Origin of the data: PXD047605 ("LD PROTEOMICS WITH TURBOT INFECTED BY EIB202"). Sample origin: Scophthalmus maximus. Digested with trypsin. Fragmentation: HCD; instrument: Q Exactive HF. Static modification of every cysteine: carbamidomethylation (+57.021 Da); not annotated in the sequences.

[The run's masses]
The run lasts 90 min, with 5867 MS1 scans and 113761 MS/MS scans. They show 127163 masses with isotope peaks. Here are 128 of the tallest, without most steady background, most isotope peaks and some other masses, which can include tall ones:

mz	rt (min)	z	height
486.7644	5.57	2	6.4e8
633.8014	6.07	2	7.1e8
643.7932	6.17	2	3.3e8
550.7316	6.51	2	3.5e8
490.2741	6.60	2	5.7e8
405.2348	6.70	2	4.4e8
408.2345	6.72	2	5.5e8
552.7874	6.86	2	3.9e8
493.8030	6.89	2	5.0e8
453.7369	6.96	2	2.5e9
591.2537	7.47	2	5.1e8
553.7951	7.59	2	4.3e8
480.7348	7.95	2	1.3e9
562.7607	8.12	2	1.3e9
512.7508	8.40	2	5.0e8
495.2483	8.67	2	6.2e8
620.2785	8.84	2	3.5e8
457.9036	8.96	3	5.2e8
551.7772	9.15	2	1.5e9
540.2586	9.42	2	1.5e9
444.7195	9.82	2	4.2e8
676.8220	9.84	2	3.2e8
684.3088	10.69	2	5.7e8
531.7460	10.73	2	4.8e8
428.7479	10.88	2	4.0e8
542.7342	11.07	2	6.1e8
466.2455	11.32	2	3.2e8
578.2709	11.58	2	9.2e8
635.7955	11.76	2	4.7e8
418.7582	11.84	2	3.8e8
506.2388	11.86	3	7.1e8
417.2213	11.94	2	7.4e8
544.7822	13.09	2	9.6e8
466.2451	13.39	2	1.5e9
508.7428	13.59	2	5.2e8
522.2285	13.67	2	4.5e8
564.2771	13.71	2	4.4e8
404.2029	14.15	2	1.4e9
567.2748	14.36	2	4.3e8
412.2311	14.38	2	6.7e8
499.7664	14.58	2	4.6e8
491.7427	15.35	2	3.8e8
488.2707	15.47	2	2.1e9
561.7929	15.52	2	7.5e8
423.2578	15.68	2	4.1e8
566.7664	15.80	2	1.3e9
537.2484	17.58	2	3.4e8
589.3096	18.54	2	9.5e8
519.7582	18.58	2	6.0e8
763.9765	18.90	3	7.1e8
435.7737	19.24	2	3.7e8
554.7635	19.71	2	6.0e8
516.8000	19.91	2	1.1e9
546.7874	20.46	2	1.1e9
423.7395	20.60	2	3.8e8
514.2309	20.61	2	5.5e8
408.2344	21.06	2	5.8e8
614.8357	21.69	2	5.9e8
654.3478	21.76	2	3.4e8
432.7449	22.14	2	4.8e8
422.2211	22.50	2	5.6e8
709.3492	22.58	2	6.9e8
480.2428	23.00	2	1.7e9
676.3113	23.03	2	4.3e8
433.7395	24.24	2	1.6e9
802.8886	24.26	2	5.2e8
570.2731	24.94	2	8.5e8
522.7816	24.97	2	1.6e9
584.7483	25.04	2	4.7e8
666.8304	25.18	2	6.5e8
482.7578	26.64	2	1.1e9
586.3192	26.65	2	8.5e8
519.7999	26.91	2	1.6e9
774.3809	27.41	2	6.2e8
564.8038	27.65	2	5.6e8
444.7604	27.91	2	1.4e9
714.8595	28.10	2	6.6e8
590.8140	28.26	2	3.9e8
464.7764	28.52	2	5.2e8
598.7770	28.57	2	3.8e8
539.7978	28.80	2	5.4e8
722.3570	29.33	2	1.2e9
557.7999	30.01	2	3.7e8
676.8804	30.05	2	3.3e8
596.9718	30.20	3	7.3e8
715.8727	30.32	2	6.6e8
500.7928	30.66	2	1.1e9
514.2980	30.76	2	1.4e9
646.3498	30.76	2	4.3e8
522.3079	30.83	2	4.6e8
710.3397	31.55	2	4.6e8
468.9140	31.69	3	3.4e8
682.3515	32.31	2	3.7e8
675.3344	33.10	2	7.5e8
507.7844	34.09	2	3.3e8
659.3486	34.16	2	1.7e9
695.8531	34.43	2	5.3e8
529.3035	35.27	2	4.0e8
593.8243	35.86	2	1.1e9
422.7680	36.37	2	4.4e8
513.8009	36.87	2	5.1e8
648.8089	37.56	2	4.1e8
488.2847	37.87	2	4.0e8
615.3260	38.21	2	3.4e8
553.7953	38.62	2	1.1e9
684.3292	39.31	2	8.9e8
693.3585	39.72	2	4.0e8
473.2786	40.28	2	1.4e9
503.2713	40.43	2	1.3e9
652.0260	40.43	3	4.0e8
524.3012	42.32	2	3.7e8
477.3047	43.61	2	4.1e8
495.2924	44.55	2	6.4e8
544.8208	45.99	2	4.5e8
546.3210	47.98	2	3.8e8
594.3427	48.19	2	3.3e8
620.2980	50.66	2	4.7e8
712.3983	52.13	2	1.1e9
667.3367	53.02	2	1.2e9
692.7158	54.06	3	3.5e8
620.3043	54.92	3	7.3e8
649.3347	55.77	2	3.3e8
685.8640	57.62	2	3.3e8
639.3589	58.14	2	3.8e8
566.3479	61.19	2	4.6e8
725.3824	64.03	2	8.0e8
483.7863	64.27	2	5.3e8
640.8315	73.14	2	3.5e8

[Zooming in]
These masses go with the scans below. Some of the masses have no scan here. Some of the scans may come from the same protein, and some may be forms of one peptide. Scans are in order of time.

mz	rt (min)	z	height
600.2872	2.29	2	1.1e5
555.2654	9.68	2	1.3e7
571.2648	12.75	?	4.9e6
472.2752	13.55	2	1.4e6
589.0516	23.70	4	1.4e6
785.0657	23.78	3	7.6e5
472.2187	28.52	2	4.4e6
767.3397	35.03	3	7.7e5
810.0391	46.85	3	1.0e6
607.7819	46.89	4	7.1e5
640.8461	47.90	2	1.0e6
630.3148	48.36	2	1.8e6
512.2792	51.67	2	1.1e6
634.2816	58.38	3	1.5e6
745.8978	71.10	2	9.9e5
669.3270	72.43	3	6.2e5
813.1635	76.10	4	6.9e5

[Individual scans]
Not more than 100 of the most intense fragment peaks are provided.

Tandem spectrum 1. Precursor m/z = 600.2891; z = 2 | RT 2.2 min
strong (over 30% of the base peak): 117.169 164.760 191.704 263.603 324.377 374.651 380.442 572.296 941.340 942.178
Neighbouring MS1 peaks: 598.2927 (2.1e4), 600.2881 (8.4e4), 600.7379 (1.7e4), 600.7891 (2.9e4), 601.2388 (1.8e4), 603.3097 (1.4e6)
Matches: none found

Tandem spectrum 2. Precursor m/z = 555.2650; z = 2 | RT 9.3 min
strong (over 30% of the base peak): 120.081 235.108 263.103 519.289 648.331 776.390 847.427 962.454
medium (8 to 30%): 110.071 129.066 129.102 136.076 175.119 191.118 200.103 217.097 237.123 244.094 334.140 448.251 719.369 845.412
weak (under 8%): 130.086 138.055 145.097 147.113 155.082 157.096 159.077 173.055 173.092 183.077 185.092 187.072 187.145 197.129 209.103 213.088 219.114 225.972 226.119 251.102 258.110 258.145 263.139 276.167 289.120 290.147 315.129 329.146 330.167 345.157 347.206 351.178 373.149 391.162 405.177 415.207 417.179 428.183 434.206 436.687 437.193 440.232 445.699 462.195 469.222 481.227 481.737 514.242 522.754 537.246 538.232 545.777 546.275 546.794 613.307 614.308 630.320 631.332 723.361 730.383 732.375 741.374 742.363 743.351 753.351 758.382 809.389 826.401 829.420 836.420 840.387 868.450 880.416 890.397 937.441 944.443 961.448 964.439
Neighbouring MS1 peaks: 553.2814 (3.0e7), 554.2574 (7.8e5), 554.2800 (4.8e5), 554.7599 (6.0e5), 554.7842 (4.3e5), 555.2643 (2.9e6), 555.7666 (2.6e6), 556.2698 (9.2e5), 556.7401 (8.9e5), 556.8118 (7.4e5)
Matches: {"FDAGAEATATR": "firm"}
Labelled peaks: 120.081 [imm F] | 847.427 [y9] | 776.390 [y8] | 263.103 [b2] | 648.331 [y6] | 519.289 [y5] | 962.454 [y10] | 235.108 [a2] | 719.369 [y7] | 448.251 [y4] | 175.119 [y1] | 334.140 [b3] | 200.103 [AGA internal] | 244.094 [DAG internal] | 129.066 [AG internal] | 347.206 [y3] | 315.129 [DAGA internal] | 630.320 [y6-H2O] | 391.162 [b4] | 276.167 [y2] | 434.206 [a5] | 155.082 [AT-H2O internal] | 329.146 [AGAE internal] | 159.077 [DA-CO internal] | 829.420 [y9-H2O] | 145.097 [AT-CO internal] | 758.382 [y8-H2O] | 187.072 [DA internal] | 258.110 [GAE internal] | 462.195 [b5] | 173.092 [AT internal] | 944.443 [y10-H2O] | 373.149 [b4-H2O]

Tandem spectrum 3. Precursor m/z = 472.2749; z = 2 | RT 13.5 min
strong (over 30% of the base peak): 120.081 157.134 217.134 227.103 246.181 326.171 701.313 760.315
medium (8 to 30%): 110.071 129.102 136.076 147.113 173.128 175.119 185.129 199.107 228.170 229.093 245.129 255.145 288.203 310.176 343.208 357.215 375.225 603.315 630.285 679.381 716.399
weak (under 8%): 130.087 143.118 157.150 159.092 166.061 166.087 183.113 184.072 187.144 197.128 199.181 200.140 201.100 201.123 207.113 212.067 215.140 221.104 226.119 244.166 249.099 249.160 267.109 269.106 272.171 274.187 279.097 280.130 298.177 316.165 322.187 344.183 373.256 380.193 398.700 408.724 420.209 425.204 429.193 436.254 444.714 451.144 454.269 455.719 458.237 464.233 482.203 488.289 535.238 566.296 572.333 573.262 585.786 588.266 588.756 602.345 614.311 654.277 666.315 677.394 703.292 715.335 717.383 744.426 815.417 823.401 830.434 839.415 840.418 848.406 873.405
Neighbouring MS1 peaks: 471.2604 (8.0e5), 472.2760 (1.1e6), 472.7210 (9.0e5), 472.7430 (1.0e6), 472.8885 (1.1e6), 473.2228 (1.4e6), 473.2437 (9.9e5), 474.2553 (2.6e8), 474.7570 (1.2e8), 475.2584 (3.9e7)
Matches: not identified

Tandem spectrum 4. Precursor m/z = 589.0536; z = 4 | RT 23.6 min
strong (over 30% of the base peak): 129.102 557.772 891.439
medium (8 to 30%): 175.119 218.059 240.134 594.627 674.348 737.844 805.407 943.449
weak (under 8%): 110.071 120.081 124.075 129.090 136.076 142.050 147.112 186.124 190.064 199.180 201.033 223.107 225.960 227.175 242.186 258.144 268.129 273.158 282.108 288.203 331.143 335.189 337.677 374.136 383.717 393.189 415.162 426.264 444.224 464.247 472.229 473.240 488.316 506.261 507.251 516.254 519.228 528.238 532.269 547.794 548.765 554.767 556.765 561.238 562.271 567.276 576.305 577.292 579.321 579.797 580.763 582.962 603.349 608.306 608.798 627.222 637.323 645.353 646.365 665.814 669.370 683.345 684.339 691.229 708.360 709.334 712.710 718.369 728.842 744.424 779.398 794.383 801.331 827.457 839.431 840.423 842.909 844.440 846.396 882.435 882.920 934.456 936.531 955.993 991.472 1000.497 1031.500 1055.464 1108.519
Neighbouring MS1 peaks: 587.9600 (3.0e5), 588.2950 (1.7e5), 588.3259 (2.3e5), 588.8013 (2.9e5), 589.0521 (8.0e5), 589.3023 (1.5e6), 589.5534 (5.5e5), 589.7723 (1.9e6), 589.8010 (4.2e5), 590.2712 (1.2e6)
Matches: {"GCLLKPPLGSDSGKPGDPATTER": "firm"}
Labelled peaks: 891.439 [y18 2+] | 594.627 [y18 3+] | 674.348 [y6] | 218.059 [b2] | 943.449 [y9] | 737.844 [y15 2+] | 240.134 [LGS-H2O internal] | 175.119 [y1] | 637.323 [y19 3+] | 472.229 [y9 2+] | 331.143 [b3] | 190.064 [a2] | 842.909 [y17 2+] | 506.261 [y4] | 608.306 [y12 2+] | 383.717 [b7 2+] | 665.814 [y13 2+] | 709.334 [y14 2+] | 882.435 [y18-H2O 2+] | 712.710 [y21 3+] | 840.423 [b17 2+] | 669.370 [b6] | 337.677 [y6 2+] | 273.158 [SGK internal] | 562.271 [y17 3+] | 567.276 [PPLGSD internal] | 577.292 [y5] | 794.383 [y16 2+] | 258.144 [LGS internal] | 882.920 [y18-NH3 2+] | 444.224 [b4] | 846.396 [y8] | 936.531 [b9] | 335.189 [b6 2+] | 728.842 [y15-H2O 2+]

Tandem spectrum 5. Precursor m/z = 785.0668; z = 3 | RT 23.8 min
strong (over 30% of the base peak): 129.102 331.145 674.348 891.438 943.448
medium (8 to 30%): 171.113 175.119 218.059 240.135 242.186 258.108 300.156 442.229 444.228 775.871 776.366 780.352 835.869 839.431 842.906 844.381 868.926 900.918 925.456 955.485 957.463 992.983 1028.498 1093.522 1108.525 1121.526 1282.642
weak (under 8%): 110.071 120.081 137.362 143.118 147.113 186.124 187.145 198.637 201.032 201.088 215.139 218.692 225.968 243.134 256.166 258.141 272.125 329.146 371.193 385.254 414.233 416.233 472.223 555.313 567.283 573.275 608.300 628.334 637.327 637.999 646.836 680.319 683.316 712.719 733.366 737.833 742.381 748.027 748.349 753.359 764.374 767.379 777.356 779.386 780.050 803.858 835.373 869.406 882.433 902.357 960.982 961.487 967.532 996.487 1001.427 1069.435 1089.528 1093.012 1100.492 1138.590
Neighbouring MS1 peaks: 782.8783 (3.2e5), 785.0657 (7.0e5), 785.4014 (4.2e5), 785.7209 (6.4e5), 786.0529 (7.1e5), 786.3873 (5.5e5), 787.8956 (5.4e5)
Same neutral mass as scan 4, in a different charge state and at about the same time. The peaks in common include scan 4's y1, y6, y9, y9 2+, y12 2+, y15 2+, y17 2+ and y18 2+.
Matches: {"GCLLKPPLGSDSGKPGDPATTER": "firm"}
Labelled peaks: 891.438 [y18 2+] | 943.448 [y9] | 674.348 [y6] | 331.145 [b3] | 218.059 [b2] | 955.485 [y19 2+] | 444.228 [b4] | 1282.642 [b13] | 175.119 [y1] | 842.906 [y17 2+] | 1138.590 [b11] | 416.233 [a4] | 472.223 [y9 2+] | 608.300 [y12 2+] | 882.433 [y18-H2O 2+] | 371.193 [PATT internal] | 779.386 [p-NH3 3+] | 737.833 [y15 2+]

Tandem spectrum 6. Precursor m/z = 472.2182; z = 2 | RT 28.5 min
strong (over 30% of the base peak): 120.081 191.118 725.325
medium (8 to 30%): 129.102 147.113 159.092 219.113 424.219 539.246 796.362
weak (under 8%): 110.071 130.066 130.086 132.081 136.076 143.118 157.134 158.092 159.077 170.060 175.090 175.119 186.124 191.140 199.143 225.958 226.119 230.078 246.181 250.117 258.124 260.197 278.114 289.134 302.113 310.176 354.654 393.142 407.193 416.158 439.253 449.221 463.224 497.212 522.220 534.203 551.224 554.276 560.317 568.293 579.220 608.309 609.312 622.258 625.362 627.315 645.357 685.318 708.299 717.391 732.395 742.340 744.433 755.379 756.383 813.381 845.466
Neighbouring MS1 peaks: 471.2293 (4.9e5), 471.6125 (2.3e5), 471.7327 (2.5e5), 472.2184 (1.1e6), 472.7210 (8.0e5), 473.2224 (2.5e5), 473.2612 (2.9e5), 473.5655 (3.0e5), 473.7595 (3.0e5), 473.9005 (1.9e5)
Matches: {"FAWDNYK": "firm"}
Labelled peaks: 120.081 [imm F] | 725.325 [y5] | 191.118 [a2] | 796.362 [y6] | 159.092 [imm W] | 219.113 [b2] | 539.246 [y4] | 424.219 [y3] | 147.113 [y1] | 129.102 [y1-H2O] | 354.654 [y5-NH3 2+] | 416.158 [WDN internal] | 130.086 [y1-NH3] | 310.176 [y2] | 136.076 [imm Y] | 708.299 [y5-NH3] | 407.193 [y3-NH3] | 522.220 [y4-NH3] | 258.124 [AW internal] | 250.117 [NY-CO internal] | 579.220 [WDNY internal] | 302.113 [WD internal] | 230.078 [DN internal] | 278.114 [NY internal] | 393.142 [DNY internal]

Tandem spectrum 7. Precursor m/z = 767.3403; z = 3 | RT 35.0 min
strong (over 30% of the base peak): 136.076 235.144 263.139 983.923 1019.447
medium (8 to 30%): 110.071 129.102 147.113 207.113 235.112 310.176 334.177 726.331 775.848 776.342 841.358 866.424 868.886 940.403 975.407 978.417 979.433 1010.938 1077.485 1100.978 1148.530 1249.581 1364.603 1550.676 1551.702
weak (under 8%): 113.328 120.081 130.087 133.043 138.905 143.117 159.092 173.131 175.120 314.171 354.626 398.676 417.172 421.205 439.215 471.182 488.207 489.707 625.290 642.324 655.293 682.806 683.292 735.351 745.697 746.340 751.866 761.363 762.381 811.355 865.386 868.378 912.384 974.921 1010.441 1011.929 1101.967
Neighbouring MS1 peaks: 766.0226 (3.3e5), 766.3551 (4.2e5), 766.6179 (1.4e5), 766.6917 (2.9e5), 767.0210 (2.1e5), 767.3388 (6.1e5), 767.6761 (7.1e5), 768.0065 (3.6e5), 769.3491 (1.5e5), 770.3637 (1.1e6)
Matches: {"VYASGSNAWDTAVHDASEEYK": "firm"}
Labelled peaks: 235.144 [a2] | 136.076 [imm Y] | 1019.447 [y19 2+] | 263.139 [b2] | 983.923 [y18 2+] | 940.403 [y17 2+] | 978.417 [y8] | 1364.603 [y12] | 129.102 [y1-H2O] | 334.177 [b3] | 1249.581 [y11] | 1550.676 [y13] | 776.342 [y13 2+ isotope] | 1010.938 [y19-NH3 2+] | 310.176 [y2] | 147.113 [y1] | 726.331 [y6] | 841.358 [y7] | 775.848 [y13 2+] | 868.886 [y15 2+ isotope] | 1148.530 [y10] | 975.407 [y18-NH3 2+] | 1077.485 [y9] | 110.071 [imm H] | 1100.978 [y20 2+] | 811.355 [y14 2+] | 625.290 [y11 2+] | 1010.441 [y19-H2O 2+] | 868.378 [y15 2+] | 159.092 [imm W] | 421.205 [b4] | 974.921 [y18-H2O 2+] | 655.293 [y5] | 489.707 [y8 2+] | 682.806 [y12 2+] | 130.087 [y1-NH3] | 439.215 [y3]

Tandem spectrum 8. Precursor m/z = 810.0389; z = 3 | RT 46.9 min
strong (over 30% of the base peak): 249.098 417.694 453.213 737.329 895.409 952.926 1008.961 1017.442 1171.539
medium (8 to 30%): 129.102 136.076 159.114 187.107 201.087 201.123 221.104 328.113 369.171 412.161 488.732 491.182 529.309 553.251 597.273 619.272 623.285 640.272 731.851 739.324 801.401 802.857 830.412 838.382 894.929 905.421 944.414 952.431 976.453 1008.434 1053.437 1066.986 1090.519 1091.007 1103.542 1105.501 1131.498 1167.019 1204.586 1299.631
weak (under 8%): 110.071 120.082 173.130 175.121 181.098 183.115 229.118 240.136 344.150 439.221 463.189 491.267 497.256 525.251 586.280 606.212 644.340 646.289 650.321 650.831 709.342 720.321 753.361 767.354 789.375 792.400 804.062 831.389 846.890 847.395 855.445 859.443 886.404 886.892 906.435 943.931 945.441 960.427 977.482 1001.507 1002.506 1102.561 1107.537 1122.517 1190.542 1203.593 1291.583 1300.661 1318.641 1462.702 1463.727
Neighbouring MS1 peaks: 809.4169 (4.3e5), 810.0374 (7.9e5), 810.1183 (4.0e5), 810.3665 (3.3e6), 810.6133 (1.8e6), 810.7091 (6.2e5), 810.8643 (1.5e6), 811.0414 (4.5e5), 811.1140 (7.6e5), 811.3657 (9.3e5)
Matches: {"(-17.03)-QHYLDLAAEITHTCHESYTR": "firm"}
Labelled peaks: 952.926 [y16 2+ isotope] | 249.098 [b2] | 1008.961 [y17 2+] | 952.431 [y16 2+] | 412.161 [b3] | 838.382 [y14 2+] | 640.272 [b5] | 1090.519 [y18 2+] | 894.929 [y15 2+] | 802.857 [y13 2+] | 136.076 [imm Y] | 221.104 [a2] | 1053.437 [y8] | 886.404 [y15-NH3 2+] | 110.071 [imm H] | 525.251 [b4] | 753.361 [b6] | 497.256 [a4] | 439.221 [b8-H2O 2+] | 943.931 [y16-NH3 2+] | 767.354 [y12 2+] | 646.289 [y10 2+] | 175.121 [y1]

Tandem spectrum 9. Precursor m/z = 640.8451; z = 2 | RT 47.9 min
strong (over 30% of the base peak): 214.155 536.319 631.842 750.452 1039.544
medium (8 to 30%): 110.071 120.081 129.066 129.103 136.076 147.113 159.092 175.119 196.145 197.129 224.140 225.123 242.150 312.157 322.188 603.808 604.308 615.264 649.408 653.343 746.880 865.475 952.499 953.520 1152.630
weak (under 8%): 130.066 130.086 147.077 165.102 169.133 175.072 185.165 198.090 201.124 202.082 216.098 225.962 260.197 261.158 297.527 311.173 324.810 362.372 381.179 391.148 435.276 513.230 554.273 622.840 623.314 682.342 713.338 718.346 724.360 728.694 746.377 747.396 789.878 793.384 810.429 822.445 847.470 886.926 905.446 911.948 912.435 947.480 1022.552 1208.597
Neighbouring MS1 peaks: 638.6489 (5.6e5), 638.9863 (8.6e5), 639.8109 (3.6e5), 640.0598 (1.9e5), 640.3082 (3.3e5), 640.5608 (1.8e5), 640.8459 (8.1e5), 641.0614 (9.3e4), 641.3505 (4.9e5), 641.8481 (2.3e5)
Matches: unassigned

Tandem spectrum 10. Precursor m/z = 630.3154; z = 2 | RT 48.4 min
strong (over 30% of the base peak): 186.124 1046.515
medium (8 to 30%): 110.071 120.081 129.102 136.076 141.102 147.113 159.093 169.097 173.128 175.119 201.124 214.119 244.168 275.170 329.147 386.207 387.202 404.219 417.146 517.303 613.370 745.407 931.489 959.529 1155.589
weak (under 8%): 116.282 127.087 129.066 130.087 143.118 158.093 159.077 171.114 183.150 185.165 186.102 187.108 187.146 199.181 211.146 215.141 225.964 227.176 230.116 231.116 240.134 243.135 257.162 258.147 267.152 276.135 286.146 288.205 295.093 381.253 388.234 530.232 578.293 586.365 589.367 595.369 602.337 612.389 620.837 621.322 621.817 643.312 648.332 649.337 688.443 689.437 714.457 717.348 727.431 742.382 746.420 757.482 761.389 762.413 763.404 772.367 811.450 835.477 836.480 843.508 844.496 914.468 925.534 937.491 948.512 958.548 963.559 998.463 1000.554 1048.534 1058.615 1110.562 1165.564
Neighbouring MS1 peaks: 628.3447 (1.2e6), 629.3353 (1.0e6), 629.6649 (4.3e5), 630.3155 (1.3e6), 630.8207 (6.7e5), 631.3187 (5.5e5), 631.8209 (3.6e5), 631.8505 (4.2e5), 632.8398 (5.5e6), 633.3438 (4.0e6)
Matches: {"NVDWDLLEQK": "firm"}
Labelled peaks: 186.124 [a2] | 1046.515 [y8] | 214.119 [b2] | 931.489 [y7] | 745.407 [y6] | 129.102 [y1-H2O] | 517.303 [y4] | 147.113 [y1] | 275.170 [y2] | 386.207 [y3-H2O] | 404.219 [y3] | 329.147 [b3] | 159.093 [imm W] | 258.147 [y2-NH3] | 257.162 [y2-H2O] | 130.087 [y1-NH3] | 621.322 [p-H2O 2+] | 914.468 [y7-NH3]

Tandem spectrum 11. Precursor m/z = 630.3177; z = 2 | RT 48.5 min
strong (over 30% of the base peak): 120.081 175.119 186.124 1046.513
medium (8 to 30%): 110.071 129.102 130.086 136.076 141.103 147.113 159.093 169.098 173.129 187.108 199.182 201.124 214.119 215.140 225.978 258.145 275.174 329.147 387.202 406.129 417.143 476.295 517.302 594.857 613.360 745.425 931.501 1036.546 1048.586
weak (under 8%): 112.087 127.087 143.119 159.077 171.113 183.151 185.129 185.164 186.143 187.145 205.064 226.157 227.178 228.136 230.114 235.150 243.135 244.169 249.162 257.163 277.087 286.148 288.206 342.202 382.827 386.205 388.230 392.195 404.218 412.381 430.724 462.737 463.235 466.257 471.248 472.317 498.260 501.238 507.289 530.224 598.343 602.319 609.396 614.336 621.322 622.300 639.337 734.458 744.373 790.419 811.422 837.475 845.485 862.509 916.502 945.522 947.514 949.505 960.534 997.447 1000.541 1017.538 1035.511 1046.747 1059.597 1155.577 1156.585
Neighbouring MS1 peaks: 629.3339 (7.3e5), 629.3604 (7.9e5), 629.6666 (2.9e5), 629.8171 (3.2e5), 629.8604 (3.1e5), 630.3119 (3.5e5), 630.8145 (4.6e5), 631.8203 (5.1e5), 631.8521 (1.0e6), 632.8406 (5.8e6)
The same precursor as scan 10 and at about the same time. Recurring here: scan 10's b3, y1, y2, y3, y4, y6, y7 and y8.
Matches: {"NVDWDLLEQK": "firm"}
Labelled peaks: 186.124 [a2] | 1046.513 [y8] | 214.119 [b2] | 129.102 [y1-H2O] | 147.113 [y1] | 931.501 [y7] | 745.425 [y6] | 613.360 [y5-NH3] | 517.302 [y4] | 159.093 [imm W] | 275.174 [y2] | 329.147 [b3] | 130.086 [y1-NH3] | 417.143 [DWD internal] | 258.145 [y2-NH3] | 386.205 [y3-H2O] | 404.218 [y3] | 621.322 [p-H2O 2+] | 466.257 [y7 2+] | 342.202 [DLL internal] | 257.163 [y2-H2O] | 471.248 [DLLE internal]

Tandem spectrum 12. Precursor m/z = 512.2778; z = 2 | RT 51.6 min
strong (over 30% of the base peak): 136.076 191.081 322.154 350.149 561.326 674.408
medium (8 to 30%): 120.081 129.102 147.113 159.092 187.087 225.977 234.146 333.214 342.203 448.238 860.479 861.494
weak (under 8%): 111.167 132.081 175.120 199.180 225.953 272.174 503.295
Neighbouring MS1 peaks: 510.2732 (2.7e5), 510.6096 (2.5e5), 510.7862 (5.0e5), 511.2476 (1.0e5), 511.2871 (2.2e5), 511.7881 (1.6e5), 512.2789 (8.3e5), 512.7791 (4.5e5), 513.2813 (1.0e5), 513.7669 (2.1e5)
Matches: {"YWILDVSK": "firm"}
Labelled peaks: 674.408 [y6] | 136.076 [imm Y] | 322.154 [a2] | 350.149 [b2] | 561.326 [y5] | 448.238 [y4] | 860.479 [y7] | 129.102 [y1-H2O] | 333.214 [y3] | 159.092 [imm W] | 342.203 [ILD internal] | 234.146 [y2] | 147.113 [y1]

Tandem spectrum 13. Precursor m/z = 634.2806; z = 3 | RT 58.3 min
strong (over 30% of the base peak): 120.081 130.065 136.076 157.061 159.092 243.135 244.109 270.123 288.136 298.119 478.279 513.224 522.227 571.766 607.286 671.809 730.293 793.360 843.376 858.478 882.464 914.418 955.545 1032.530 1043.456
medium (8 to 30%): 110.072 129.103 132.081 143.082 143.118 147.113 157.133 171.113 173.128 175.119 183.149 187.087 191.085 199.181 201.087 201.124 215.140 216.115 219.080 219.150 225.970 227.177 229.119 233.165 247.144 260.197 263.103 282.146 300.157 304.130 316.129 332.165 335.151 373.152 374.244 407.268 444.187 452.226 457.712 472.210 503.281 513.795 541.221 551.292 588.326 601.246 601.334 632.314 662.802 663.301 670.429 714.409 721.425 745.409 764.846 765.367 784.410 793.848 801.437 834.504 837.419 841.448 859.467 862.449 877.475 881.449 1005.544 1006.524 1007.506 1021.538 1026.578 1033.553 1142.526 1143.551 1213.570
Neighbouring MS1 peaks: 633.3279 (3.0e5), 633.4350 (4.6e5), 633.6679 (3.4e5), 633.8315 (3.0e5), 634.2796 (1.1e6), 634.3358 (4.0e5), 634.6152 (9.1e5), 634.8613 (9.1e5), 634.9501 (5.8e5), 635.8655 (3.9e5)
Matches: {"EWGWEAVEALEEHCR": "firm"}
Labelled peaks: 159.092 [imm W] | 1043.456 [y8] | 607.286 [y10 2+] | 671.809 [y11 2+] | 513.224 [y8-H2O 2+] | 914.418 [y7] | 843.376 [y6] | 730.293 [y5] | 793.360 [y13 2+] | 571.766 [y9 2+] | 288.136 [a2] | 298.119 [b2-H2O] | 522.227 [y8 2+] | 110.072 [imm H] | 472.210 [y3] | 175.119 [y1] | 300.157 [EAV internal] | 663.301 [y11-NH3 2+] | 662.802 [y11-H2O 2+] | 373.152 [b3] | 601.246 [y4] | 444.187 [GWEA internal] | 1213.570 [y10] | 457.712 [y7 2+] | 1142.526 [y9] | 541.221 [b4-H2O] | 335.151 [y2] | 316.129 [b2] | 764.846 [y12 2+] | 282.146 [EAV-H2O internal]

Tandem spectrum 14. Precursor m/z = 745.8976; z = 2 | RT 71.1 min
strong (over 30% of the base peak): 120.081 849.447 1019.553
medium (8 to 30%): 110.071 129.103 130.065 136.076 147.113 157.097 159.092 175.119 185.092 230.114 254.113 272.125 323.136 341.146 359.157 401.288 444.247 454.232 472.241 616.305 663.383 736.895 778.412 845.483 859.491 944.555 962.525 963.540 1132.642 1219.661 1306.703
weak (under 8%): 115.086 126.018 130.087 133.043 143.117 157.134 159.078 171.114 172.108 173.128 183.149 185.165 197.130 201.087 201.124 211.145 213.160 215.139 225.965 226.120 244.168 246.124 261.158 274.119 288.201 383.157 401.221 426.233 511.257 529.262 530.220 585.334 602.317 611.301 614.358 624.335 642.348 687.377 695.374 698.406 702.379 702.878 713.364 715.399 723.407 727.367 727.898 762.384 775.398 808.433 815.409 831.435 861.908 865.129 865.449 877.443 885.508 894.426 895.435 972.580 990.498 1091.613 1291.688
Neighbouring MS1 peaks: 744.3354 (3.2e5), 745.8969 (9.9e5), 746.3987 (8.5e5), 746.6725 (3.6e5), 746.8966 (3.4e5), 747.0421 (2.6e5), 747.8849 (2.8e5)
Matches: {"SPSSLGLADFDLLR": "firm"}
Labelled peaks: 1019.553 [y9] | 849.447 [y7] | 120.081 [imm F] | 1132.642 [y10] | 736.895 [p-H2O 2+] | 1219.661 [y11] | 962.525 [y8] | 1306.703 [y12] | 778.412 [y6] | 185.092 [b2] | 341.146 [b4-H2O] | 157.097 [a2] | 254.113 [b3-H2O] | 175.119 [y1] | 663.383 [y5] | 272.125 [b3] | 359.157 [b4] | 444.247 [a5] | 454.232 [b5-H2O] | 472.241 [b5] | 401.288 [y3] | 702.878 [y13 2+ isotope] | 702.379 [y13 2+] | 831.435 [y7-H2O] | 511.257 [b6-H2O] | 642.348 [b7] | 201.124 [SL internal] | 624.335 [b7-H2O] | 173.128 [SL-CO internal] | 529.262 [b6] | 143.117 [LG-CO internal] | 695.374 [b8-H2O] | 288.201 [y2] | 171.114 [LG internal]

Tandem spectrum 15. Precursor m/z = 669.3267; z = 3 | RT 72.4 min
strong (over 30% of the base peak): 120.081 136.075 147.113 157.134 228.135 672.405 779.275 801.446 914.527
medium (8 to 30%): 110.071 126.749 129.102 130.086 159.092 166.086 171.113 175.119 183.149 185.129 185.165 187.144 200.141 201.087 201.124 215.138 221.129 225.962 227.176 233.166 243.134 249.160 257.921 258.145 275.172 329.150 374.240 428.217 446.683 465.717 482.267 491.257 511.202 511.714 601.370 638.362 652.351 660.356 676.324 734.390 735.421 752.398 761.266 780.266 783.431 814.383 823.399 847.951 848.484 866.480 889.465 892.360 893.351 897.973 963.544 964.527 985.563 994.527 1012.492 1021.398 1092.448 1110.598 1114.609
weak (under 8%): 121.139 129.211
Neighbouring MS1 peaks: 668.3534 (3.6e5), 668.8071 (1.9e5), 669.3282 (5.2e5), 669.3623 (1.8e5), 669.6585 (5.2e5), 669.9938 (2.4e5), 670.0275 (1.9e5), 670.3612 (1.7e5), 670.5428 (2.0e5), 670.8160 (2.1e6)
Matches: {"M(+15.99)M(+15.99)YYSALEAIEANLVQK": "firm"}
Labelled peaks: 801.446 [y7] | 136.075 [imm Y] | 672.405 [y6] | 779.275 [b6] | 914.527 [y8] | 147.113 [y1] | 1092.448 [b9] | 129.102 [y1-H2O] | 892.360 [b7] | 761.266 [b6-H2O] | 985.563 [y9] | 275.172 [y2] | 601.370 [y5] | 783.431 [y7-H2O] | 374.240 [y3] | 130.086 [y1-NH3] | 1114.609 [y10] | 258.145 [y2-NH3] | 1021.398 [b8] | 428.217 [IEAN internal]

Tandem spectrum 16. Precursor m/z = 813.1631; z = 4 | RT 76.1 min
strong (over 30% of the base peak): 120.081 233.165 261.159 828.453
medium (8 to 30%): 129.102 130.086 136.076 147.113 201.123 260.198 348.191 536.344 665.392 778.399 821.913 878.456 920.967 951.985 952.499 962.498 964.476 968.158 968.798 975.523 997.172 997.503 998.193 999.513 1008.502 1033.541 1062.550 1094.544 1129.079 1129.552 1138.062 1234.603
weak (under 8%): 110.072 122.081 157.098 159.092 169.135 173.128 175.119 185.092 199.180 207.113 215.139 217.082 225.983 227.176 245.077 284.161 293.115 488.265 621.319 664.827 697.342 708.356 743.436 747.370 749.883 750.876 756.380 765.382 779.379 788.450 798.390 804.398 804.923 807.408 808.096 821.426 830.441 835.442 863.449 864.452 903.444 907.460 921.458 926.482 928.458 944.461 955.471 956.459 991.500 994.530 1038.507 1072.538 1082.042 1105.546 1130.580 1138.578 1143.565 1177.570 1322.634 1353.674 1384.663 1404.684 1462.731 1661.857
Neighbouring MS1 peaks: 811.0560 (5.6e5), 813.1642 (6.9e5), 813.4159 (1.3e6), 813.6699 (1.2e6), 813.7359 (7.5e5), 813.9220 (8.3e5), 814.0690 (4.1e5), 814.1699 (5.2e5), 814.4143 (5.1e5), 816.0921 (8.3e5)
Matches: {"FLSPVSGNWVQHHVSIGGLGDSFYEYLIK": "firm"}
Labelled peaks: 120.081 [imm F] | 233.165 [a2] | 828.453 [y6] | 261.159 [b2] | 136.076 [imm Y] | 997.503 [b27 3+] | 975.523 [y7] | 147.113 [y1] | 665.392 [y5] | 1234.603 [y10] | 348.191 [b3] | 129.102 [y1-H2O] | 1062.550 [y8] | 997.172 [y27 3+] | 1129.552 [b22-NH3 2+] | 968.158 [y26 3+] | 999.513 [b19-H2O 2+] | 1129.079 [b22-H2O 2+] | 260.198 [y2] | 536.344 [y4] | 1138.062 [b22 2+] | 1094.544 [b21 2+] | 201.123 [LS internal] | 130.086 [y1-NH3] | 951.985 [b18 2+] | 199.180 [LI-CO internal] | 1177.570 [y9] | 1353.674 [y24 2+] | 110.072 [imm H] | 1082.042 [y19 2+] | 227.176 [LI internal] | 159.092 [imm W] | 185.092 [SP internal] | 173.128 [LS-CO internal] | 1661.857 [y15] | 488.265 [y7 2+] | 1404.684 [y12] | 293.115 [YE internal] | 284.161 [SPV internal] | 157.098 [SP-CO internal]

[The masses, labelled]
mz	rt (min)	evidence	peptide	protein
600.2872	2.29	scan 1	unknown	-
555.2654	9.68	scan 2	FDAGAEATATR	alpha-1,2-Mannosidase (A0A8D2ZN91)
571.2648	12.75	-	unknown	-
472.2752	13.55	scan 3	unknown	-
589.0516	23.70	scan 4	GCLLKPPLGSDSGKPGDPATTER	alpha-1,2-Mannosidase (A0A8D2ZN91)
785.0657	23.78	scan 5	GCLLKPPLGSDSGKPGDPATTER	alpha-1,2-Mannosidase (A0A8D2ZN91)
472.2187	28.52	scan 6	FAWDNYK	alpha-1,2-Mannosidase (A0A8D2ZN91)
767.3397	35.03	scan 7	VYASGSNAWDTAVHDASEEYK	tmem222b
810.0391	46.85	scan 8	(-17.03)-QHYLDLAAEITHTCHESYTR	alpha-1,2-Mannosidase (A0A8D2ZN91)
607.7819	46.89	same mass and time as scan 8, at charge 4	(-17.03)-QHYLDLAAEITHTCHESYTR	alpha-1,2-Mannosidase (A0A8D2ZN91)
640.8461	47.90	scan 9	unknown	-
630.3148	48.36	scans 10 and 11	NVDWDLLEQK	Protein kinase C iota type (A0A6A4TN98)
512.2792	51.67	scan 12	YWILDVSK	tmem222b
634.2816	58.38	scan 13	EWGWEAVEALEEHCR	alpha-1,2-Mannosidase (A0A8D2ZN91)
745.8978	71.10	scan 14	SPSSLGLADFDLLR	Protein kinase C iota type (A0A6A4TN98)
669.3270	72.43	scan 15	M(+15.99)M(+15.99)YYSALEAIEANLVQK	alpha-1,2-Mannosidase (A0A8D2ZN91)
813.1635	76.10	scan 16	FLSPVSGNWVQHHVSIGGLGDSFYEYLIK	alpha-1,2-Mannosidase (A0A8D2ZN91)

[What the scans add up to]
- Scans 2, 4, 5, 6, 8, 13, 15 and 16: 7 peptides of alpha-1,2-Mannosidase (LOC118299107, A0A8D2ZN91). These scans cover residues 156-178, 188-194, 378-406, 420-436, 480-499, 511-521 and 551-565 of its 643 residues.
- Scans 7 and 12: 2 peptides of Putative transmembrane protein 222-like (tmem222b, A0A2U9BLB2). These scans cover residues 81-109 of its 184 residues.
- Scans 10, 11 and 14: 2 peptides of Protein kinase C iota type (F2P81_000388, A0A6A4TN98). These scans cover residues 265-278 and 544-553 of its 616 residues.